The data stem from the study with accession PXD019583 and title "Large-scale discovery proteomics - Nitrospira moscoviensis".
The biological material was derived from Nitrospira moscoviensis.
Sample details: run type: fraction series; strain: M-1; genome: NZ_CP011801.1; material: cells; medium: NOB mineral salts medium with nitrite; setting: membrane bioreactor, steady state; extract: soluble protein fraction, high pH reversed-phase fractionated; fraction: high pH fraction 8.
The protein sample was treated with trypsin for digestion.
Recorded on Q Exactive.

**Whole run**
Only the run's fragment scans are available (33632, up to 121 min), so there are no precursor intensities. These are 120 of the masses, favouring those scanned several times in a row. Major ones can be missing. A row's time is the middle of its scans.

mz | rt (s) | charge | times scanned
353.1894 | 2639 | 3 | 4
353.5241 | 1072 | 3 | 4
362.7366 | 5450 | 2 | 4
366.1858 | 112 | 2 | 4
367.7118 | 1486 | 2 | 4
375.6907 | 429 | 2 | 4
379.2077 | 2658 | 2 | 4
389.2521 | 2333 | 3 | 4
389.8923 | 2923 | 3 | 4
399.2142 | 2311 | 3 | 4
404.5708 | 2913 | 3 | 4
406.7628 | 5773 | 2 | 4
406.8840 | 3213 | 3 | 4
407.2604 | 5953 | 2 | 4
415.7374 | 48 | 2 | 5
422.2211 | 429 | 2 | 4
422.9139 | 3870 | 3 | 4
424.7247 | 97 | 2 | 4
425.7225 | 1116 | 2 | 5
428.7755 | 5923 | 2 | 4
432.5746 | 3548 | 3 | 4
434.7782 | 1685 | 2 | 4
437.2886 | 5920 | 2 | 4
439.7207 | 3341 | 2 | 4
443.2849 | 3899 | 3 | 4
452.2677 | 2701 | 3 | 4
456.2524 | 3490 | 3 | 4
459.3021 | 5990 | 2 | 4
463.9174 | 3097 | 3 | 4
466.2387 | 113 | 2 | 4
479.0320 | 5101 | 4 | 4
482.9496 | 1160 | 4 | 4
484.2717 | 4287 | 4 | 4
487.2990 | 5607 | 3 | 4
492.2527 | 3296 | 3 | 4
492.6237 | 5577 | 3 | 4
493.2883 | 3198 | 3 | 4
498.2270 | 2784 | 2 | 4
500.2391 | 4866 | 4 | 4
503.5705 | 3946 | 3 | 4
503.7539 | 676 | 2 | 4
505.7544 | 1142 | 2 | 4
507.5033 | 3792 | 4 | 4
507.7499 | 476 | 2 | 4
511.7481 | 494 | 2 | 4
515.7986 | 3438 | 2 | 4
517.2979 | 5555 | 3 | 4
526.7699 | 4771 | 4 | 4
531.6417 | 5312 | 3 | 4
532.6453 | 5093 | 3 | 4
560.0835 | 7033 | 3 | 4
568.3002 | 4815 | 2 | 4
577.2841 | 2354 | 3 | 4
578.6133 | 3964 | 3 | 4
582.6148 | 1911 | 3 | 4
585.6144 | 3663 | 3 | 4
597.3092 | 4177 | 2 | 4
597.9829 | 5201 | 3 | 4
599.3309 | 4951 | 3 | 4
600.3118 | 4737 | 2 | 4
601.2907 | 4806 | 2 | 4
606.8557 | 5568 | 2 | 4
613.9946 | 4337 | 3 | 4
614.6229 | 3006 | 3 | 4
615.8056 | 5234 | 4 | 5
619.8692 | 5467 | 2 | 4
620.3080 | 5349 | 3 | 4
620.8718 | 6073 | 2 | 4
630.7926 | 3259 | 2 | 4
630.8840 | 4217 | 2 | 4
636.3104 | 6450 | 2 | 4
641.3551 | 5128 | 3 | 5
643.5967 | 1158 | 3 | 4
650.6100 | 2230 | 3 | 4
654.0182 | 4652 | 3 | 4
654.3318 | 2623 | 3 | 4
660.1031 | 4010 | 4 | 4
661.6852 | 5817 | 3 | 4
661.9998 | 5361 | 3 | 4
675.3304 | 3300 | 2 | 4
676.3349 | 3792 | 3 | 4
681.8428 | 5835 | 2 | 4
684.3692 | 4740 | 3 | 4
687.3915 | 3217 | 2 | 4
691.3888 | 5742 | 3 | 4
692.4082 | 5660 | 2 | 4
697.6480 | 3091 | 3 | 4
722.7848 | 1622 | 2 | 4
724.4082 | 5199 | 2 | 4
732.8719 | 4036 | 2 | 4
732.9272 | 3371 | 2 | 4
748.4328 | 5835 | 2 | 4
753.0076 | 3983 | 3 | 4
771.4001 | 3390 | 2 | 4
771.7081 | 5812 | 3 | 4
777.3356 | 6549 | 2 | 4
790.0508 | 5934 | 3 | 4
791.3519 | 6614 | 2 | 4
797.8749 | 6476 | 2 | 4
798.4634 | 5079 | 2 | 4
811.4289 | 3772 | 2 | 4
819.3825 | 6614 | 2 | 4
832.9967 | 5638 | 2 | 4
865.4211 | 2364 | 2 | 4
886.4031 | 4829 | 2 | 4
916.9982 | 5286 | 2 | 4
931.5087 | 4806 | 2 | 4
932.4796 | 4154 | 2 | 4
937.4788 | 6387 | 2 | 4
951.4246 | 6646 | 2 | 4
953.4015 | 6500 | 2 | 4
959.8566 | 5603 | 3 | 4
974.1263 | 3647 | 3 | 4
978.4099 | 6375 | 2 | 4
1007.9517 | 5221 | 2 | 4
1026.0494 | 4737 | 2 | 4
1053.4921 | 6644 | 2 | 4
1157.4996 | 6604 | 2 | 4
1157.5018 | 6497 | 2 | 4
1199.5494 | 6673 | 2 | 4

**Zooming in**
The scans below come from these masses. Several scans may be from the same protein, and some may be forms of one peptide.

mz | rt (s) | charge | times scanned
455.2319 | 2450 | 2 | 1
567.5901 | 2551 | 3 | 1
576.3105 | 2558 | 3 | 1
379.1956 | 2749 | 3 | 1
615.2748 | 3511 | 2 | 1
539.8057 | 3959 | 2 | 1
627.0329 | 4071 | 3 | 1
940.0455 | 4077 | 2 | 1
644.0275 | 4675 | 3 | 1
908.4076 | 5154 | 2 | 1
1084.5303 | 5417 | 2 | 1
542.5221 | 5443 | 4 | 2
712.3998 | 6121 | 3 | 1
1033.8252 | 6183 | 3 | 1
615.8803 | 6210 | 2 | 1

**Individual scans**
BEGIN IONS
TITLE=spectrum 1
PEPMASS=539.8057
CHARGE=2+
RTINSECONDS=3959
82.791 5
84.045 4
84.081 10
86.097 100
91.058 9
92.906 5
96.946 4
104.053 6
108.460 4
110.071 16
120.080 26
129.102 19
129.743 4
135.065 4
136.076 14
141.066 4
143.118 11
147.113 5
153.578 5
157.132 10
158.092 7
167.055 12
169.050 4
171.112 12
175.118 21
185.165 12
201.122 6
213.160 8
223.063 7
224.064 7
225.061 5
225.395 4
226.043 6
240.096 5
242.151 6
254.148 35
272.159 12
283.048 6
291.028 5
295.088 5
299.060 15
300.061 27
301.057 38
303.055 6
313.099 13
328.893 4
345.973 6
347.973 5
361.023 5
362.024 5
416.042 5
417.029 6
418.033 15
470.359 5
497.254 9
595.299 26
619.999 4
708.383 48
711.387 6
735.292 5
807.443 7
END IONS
Best match: GTLVIFMAAR 0.90
Protein: uroporphyrinogen-III C-methyltransferase (cobA, A0A0K2GAM7)
Peak annotations: {"L/I immonium": 86.10, "y6": 708.38, "b3-18": 254.15, "y5": 595.30, "F immonium": 120.08, "y1": 175.12, "internal LV-28": 185.17, "b3": 272.16, "internal LV": 213.16, "y1-17": 158.09, "y7": 807.44, "M immonium": 104.05, "b2-18": 141.07}

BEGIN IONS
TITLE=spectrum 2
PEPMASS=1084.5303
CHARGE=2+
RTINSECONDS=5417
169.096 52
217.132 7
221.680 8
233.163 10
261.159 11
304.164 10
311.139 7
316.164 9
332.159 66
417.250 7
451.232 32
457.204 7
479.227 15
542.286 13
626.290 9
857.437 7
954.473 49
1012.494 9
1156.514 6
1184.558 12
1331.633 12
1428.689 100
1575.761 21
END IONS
Best match: FLPAYFPFTEPSVEMHVR as its M+1 isotope 0.90
Protein: Phenylalanine--tRNA ligase alpha subunit (pheS, A0A0K2G826)
Peak annotations: {"y12": 1428.69, "internal PAY": 332.16, "internal PA": 169.10, "y8": 954.47, "y13": 1575.76, "internal PAYF": 479.23, "y4": 542.29, "y10": 1184.56, "y11": 1331.63, "b2": 261.16, "a2": 233.16, "y7": 857.44, "internal YF": 311.14}

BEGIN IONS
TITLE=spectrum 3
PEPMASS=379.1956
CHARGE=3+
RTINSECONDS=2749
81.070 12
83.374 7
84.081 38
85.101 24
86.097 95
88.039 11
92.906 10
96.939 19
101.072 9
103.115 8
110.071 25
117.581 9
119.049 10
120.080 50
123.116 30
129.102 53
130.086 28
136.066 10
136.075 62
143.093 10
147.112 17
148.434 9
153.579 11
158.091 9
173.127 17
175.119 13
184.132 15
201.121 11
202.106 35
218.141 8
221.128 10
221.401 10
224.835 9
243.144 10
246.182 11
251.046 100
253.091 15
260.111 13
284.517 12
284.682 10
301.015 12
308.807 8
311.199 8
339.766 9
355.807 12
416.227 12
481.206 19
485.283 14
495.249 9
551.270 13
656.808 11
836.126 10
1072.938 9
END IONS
Best match: DIHDVYFVK 0.90
Protein: Phenylalanine--tRNA ligase alpha subunit (pheS, A0A0K2G826)
Peak annotations: {"L/I immonium": 86.10, "Y immonium": 136.08, "y1-18": 129.10, "F immonium": 120.08, "K-17 immonium": 84.08, "y1-17": 130.09, "H immonium": 110.07, "b4": 481.21, "y1": 147.11, "y2": 246.18, "a2": 201.12, "a1": 88.04, "b8^2": 495.25}

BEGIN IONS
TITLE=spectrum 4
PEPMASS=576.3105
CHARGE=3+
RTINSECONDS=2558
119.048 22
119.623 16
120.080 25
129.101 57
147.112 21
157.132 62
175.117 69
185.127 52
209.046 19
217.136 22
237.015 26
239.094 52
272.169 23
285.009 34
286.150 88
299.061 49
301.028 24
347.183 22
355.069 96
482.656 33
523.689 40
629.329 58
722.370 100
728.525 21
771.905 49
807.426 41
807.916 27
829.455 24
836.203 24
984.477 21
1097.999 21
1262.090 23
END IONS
Best match: LAVWVRPGTTEASSPR 0.90
Protein: CRISPR-associated protein Cas5/DevS (devS, A0A0K2GAG9)
Peak annotations: {"y13^2": 722.37, "y1": 175.12, "a2": 157.13, "y12^2": 629.33, "b2": 185.13, "y14^2": 771.91, "y15^2": 807.43, "y2": 272.17, "y10-18": 984.48}

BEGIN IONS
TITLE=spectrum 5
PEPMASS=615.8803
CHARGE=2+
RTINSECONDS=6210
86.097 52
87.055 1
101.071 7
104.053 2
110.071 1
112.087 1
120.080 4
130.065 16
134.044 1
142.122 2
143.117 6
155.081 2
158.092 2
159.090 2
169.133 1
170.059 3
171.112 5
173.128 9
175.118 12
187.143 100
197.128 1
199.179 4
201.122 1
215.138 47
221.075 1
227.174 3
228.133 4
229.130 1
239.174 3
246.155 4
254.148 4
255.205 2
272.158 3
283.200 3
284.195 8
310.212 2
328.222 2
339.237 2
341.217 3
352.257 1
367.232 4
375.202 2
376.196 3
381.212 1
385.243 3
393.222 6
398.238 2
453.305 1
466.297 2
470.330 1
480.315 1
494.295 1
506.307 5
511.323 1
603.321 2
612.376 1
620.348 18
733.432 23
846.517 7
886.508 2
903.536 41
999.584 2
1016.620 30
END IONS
Best match: TLLGLLNLFAR 0.99
Protein: Phenylalanine--tRNA ligase alpha subunit (pheS, A0A0K2G826)
Peak annotations: {"a2": 187.14, "L/I immonium": 86.10, "b2": 215.14, "y8": 903.54, "y9": 1016.62, "y6": 733.43, "y5": 620.35, "y1": 175.12, "internal LLG": 284.20, "y7": 846.52, "y3": 393.22, "internal LG-28": 143.12, "internal LG": 171.11, "y4": 506.31, "b4-18": 367.23, "internal LN": 228.13, "internal LL-28": 199.18, "F immonium": 120.08, "y2": 246.16, "b4": 385.24, "internal LLN": 341.22, "internal LL": 227.17, "y3-17": 376.20, "y5-17": 603.32, "internal GLLN": 398.24, "y8-17": 886.51, "b3": 328.22, "b3-18": 310.21, "internal NLF": 375.20, "y1-17": 158.09, "y9-17": 999.58, "y2-17": 229.13, "b2-18": 197.13, "R-17 immonium": 112.09, "b5-18": 480.32, "N immonium": 87.06}

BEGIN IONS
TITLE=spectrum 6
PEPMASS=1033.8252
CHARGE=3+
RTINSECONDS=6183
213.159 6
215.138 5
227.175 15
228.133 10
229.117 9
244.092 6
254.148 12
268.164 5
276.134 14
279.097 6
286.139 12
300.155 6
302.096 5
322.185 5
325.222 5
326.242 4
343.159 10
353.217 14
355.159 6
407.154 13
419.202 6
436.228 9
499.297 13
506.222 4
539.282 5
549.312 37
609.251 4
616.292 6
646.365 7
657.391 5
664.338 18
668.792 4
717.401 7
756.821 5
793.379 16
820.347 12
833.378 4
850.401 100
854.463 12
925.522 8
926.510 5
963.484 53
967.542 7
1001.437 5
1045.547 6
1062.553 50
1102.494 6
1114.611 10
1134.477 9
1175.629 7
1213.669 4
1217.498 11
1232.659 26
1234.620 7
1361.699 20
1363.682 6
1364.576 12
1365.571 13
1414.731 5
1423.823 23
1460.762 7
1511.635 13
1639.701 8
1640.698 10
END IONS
Best match: YDQVDATHATDFFQVEGIVLGEDINFR 0.99
Protein: Phenylalanine--tRNA ligase alpha subunit (pheS, A0A0K2G826)
Peak annotations: {"y7": 850.40, "y8": 963.48, "y9": 1062.55, "y4": 549.31, "y11": 1232.66, "y12": 1361.70, "y5": 664.34, "y6": 793.38, "internal FQ": 276.13, "b12 M+1": 1365.57, "b13": 1511.64, "b3": 407.15, "b12": 1364.58, "internal VDA": 286.14, "b14^2": 820.35, "b11": 1217.50, "internal DQV": 343.16, "internal QV": 228.13, "b14 M+1": 1640.70, "internal VE": 229.12, "y3": 436.23, "b14": 1639.70, "y10": 1175.63, "y13": 1460.76, "internal DQ": 244.09, "internal EGI": 300.16, "y3-17": 419.20, "b2": 279.10, "internal IV": 213.16, "y2": 322.19, "internal GED": 302.10, "b11^2": 609.25, "internal IVL": 326.24, "y7-17": 833.38, "b4": 506.22}

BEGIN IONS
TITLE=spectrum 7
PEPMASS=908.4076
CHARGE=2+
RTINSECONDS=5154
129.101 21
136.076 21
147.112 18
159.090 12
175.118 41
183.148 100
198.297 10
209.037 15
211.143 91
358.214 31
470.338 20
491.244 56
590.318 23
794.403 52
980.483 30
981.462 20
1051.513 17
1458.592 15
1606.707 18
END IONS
Best match: none found

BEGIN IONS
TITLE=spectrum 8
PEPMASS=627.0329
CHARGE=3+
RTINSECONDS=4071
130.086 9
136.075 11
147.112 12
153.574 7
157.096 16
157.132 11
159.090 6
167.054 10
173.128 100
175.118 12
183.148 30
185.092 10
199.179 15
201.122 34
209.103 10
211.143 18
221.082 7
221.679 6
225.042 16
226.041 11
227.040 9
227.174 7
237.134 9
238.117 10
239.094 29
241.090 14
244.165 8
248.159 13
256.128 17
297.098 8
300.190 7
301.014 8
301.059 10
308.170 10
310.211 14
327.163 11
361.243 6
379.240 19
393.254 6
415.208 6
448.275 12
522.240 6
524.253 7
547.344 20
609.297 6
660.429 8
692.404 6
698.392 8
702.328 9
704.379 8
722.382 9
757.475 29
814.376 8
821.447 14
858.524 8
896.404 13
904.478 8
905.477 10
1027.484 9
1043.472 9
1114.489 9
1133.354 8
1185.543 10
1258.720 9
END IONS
Best match: SLIAVHAETVTPIVSLTK 0.99
Protein: Phenylalanine--tRNA ligase alpha subunit (pheS, A0A0K2G826)
Peak annotations: {"a2": 173.13, "b2": 201.12, "y7": 757.48, "y5": 547.34, "y7^2": 379.24, "internal PIV": 310.21, "b8": 821.45, "y2": 248.16, "y1": 147.11, "y4": 448.28, "internal AVH": 308.17, "y1-17": 130.09, "y12": 1258.72, "y6": 660.43, "y8": 858.52, "y13^2": 698.39, "b9-18": 904.48, "internal IVS": 300.19, "y3": 361.24, "b7": 692.40}

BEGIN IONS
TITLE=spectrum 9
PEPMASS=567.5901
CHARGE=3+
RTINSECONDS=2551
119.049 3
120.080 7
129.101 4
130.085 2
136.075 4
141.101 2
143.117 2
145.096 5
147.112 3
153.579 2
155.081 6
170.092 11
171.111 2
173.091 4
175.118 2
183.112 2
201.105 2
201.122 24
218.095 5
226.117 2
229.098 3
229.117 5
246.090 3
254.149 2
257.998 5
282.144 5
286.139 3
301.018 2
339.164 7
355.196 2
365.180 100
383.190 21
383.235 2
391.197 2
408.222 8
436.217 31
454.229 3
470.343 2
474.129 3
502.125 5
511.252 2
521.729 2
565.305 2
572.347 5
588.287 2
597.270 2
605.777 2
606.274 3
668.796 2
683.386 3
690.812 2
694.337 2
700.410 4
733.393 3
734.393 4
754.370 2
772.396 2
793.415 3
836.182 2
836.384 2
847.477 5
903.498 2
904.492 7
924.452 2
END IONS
Best match: SVTM[Oxidation]DDLAREMAMSK 0.50; else SVTMDDLAREM[Oxidation]AMSK 0.10
Localization is not certain.
Protein: Transcriptional regulator (NITMOv2_3851, A0A0K2GH03), if the peptide is right
Peak annotations, taking the likeliest candidate: {"y3": 365.18, "y4": 436.22, "y1-18": 129.10, "y1": 147.11, "y1-17": 130.09, "b12^2": 668.80}

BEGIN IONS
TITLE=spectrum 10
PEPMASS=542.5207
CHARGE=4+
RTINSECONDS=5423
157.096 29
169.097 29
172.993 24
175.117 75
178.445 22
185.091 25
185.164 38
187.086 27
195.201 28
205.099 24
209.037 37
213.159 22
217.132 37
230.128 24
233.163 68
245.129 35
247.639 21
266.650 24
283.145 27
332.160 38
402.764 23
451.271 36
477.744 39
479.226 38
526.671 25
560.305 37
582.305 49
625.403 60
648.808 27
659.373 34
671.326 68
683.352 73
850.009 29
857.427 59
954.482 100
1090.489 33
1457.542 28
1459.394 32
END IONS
Best match: FLPAYFPFTEPSVEMHVR 0.60
Protein: Phenylalanine--tRNA ligase alpha subunit (pheS, A0A0K2G826), if the peptide is right
Peak annotations: {"y8": 954.48, "y1": 175.12, "y5": 671.33, "a2": 233.16, "y7": 857.43, "y8^2": 477.74, "internal PAY": 332.16, "internal PAYF": 479.23}

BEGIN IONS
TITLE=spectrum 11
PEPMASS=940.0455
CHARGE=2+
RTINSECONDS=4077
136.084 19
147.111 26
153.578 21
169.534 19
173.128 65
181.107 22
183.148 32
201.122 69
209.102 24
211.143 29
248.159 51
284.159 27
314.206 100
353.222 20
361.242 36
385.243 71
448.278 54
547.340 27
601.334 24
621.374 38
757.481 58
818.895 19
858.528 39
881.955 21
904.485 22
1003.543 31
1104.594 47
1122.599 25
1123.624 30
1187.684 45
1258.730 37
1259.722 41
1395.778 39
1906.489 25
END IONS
Same neutral mass as scan 8, in a different charge state and at about the same time. Recurring here: scan 8's y1, y2, y3, y4, y5, y7, y8 and y12.
Best match: SLIAVHAETVTPIVSLTK 0.99
Protein: Phenylalanine--tRNA ligase alpha subunit (pheS, A0A0K2G826)
Peak annotations: {"b3": 314.21, "b4": 385.24, "b2": 201.12, "a2": 173.13, "y7": 757.48, "y4": 448.28, "y2": 248.16, "b11-18": 1104.59, "y11": 1187.68, "y13": 1395.78, "y8": 858.53, "b6": 621.37, "y12": 1258.73, "y3": 361.24, "internal PI-28": 183.15, "b10-18": 1003.54, "internal PI": 211.14, "y5": 547.34, "y1": 147.11, "b11": 1122.60, "b12-18^2": 601.33, "internal HA": 209.10, "b9-18": 904.49, "internal HA-28": 181.11}

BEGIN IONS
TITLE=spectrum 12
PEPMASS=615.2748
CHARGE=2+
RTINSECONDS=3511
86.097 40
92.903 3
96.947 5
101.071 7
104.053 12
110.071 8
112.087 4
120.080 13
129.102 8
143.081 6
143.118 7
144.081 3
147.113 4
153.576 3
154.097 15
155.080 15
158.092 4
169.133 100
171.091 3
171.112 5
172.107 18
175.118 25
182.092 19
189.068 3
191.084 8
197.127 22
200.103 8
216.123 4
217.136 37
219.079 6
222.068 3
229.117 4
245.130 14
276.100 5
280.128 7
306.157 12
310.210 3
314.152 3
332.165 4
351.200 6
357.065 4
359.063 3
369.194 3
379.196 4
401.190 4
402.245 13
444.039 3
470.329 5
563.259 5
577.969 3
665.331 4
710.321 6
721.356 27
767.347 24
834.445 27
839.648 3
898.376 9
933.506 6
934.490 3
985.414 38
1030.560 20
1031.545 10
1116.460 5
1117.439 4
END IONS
Best match: LMSMGFQEMR 0.99
Protein: Phenylalanine--tRNA ligase alpha subunit (pheS, A0A0K2G826)
Peak annotations: {"L/I immonium": 86.10, "y8": 985.41, "a2": 217.14, "y1": 175.12, "y6": 767.35, "b2": 245.13, "F immonium": 120.08, "y2": 306.16, "M immonium": 104.05, "y7": 898.38, "Q immonium": 101.07, "y5": 710.32, "y9": 1116.46, "internal SMG": 276.10, "y4": 563.26, "b3": 332.17, "R-17 immonium": 112.09, "y1-17": 158.09, "b3-18": 314.15}
Probable second peptide in the scan: QAPVIGFDINR (2+, m/z 615.33): b2 200.10, y3 402.25, y6 721.36, y7 834.45, y8 933.51, y9 1030.56

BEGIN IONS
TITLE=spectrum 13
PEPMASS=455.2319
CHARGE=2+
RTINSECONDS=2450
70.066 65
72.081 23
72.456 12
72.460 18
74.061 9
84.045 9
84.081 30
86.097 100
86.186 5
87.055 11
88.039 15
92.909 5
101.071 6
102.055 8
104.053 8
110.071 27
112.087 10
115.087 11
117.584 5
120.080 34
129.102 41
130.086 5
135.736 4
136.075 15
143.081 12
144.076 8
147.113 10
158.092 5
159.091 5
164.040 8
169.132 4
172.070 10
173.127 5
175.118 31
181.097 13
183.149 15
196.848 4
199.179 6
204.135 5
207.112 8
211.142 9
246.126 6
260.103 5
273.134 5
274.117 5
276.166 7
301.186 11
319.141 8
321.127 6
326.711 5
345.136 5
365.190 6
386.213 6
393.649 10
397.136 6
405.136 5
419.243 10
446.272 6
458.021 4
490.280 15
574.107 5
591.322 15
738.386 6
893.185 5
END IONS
Best match: NGFTAIMR 0.99
Protein: Transcriptional regulator (NITMOv2_3851, A0A0K2GH03)
Peak annotations: {"L/I immonium": 86.10, "F immonium": 120.08, "y1": 175.12, "y5": 591.32, "y4": 490.28, "a1": 87.06, "R-17 immonium": 112.09, "y3": 419.24, "b2": 172.07, "T immonium": 74.06, "b3": 319.14, "M immonium": 104.05, "a2": 144.08, "y6": 738.39, "y1-17": 158.09}

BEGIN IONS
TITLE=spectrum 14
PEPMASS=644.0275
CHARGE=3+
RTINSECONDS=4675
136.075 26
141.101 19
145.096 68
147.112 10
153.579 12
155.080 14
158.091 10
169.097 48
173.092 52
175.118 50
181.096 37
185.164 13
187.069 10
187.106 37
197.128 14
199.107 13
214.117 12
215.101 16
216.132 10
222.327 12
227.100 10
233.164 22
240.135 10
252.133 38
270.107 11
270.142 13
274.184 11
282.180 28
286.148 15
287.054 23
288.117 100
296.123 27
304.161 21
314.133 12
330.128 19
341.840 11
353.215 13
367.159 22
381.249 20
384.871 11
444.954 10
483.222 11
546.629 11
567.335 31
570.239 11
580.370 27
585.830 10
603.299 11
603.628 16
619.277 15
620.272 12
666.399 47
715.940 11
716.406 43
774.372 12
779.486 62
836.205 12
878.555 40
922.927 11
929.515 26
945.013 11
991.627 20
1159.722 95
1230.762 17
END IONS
Best match: TADVDPTAPALVIVGHVVR 0.99
Protein: uroporphyrinogen-III C-methyltransferase (cobA, A0A0K2GAM7)
Peak annotations: {"b3": 288.12, "y11": 1159.72, "a2": 145.10, "y7": 779.49, "b2": 173.09, "y1": 175.12, "internal AP": 169.10, "y6": 666.40, "y8": 878.56, "internal PTA-18": 252.13, "internal PT-18": 181.10, "internal DV-28": 187.11, "y5": 567.34, "internal PAL": 282.18, "y11^2": 580.37, "internal DPT-18": 296.12, "y9": 991.63, "internal PALV": 381.25, "internal AP-28": 141.10, "internal DVD": 330.13, "y12": 1230.76, "internal DV": 215.10, "b2-18": 155.08, "internal PT": 199.11, "internal PTA": 270.14, "internal APAL": 353.22, "internal DPT": 314.13, "y2": 274.18, "b3-18": 270.11, "y1-17": 158.09, "internal AD": 187.07, "internal APA": 240.14}

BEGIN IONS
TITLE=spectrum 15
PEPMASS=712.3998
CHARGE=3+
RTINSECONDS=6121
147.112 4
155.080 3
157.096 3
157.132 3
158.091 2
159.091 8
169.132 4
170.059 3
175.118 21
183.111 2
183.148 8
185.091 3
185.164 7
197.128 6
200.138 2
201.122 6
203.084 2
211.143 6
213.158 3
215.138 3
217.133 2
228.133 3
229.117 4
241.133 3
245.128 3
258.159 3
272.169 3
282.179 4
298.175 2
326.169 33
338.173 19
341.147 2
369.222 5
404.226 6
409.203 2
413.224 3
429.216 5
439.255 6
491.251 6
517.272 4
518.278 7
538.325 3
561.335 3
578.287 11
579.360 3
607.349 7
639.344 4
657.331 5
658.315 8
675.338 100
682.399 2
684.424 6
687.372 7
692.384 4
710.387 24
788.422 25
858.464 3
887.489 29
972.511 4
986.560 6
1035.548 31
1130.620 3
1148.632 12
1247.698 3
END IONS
Best match: MPSLPLAPIDLVVLPSSSAAR as its M+1 isotope 0.99
Protein: uroporphyrinogen-III C-methyltransferase (cobA, A0A0K2GAM7)
Peak annotations: {"y7": 675.34, "internal PID": 326.17, "b10": 1035.55, "y9": 887.49, "y8": 788.42, "b7": 710.39, "y1": 175.12, "y7^2": 338.17, "b11": 1148.63, "y6": 578.29, "internal LP-28": 183.15, "y7-17": 658.32, "internal LV-28": 185.16, "y5": 491.25, "internal SL": 201.12, "y4": 404.23, "internal PIDL": 439.26, "internal LP": 211.14, "y10": 986.56, "y7-18": 657.33, "b4": 429.22, "b6": 639.34, "internal PLA": 282.18, "internal ID": 229.12, "internal PS": 185.09, "internal LV": 213.16, "b12": 1247.70, "internal PIDLV": 538.33, "internal PS-28": 157.10, "b11-18": 1130.62, "internal PSL": 298.18, "y1-17": 158.09, "internal SL-18": 183.11}

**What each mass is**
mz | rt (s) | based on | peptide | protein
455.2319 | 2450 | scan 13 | NGFTAIMR | Transcriptional regulator (A0A0K2GH03)
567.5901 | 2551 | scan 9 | SVTM[Oxidation]DDLAREMAMSK (only a guess) | Transcriptional regulator (A0A0K2GH03), if the peptide is right
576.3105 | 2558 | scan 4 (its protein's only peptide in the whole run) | LAVWVRPGTTEASSPR | devS (rests on one peptide)
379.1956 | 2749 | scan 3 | DIHDVYFVK | pheS
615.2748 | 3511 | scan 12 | LMSMGFQEMR | pheS
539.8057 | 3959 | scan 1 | GTLVIFMAAR | cobA
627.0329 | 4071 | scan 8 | SLIAVHAETVTPIVSLTK | pheS
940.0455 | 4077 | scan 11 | SLIAVHAETVTPIVSLTK | pheS
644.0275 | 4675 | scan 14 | TADVDPTAPALVIVGHVVR | cobA
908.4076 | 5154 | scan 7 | not assigned | -
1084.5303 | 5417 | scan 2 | FLPAYFPFTEPSVEMHVR as its M+1 isotope | pheS
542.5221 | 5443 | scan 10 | FLPAYFPFTEPSVEMHVR (uncertain) | pheS, if the peptide is right
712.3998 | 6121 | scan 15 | MPSLPLAPIDLVVLPSSSAAR as its M+1 isotope | cobA
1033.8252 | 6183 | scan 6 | YDQVDATHATDFFQVEGIVLGEDINFR | pheS
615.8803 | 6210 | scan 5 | TLLGLLNLFAR | pheS

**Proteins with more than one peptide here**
- Scans 1, 14 and 15: 3 peptides of uroporphyrinogen-III C-methyltransferase (cobA, A0A0K2GAM7). These scans cover residues 172-181, 226-244 and 414-434 of its 491 residues.
- Scans 2, 3, 5, 6, 8, 11 and 12: 6 peptides of Phenylalanine--tRNA ligase alpha subunit (pheS, A0A0K2G826). These scans cover residues 57-74, 273-282, 306-314, 390-427 and 437-454 of its 521 residues. Scan 10 may belong here too.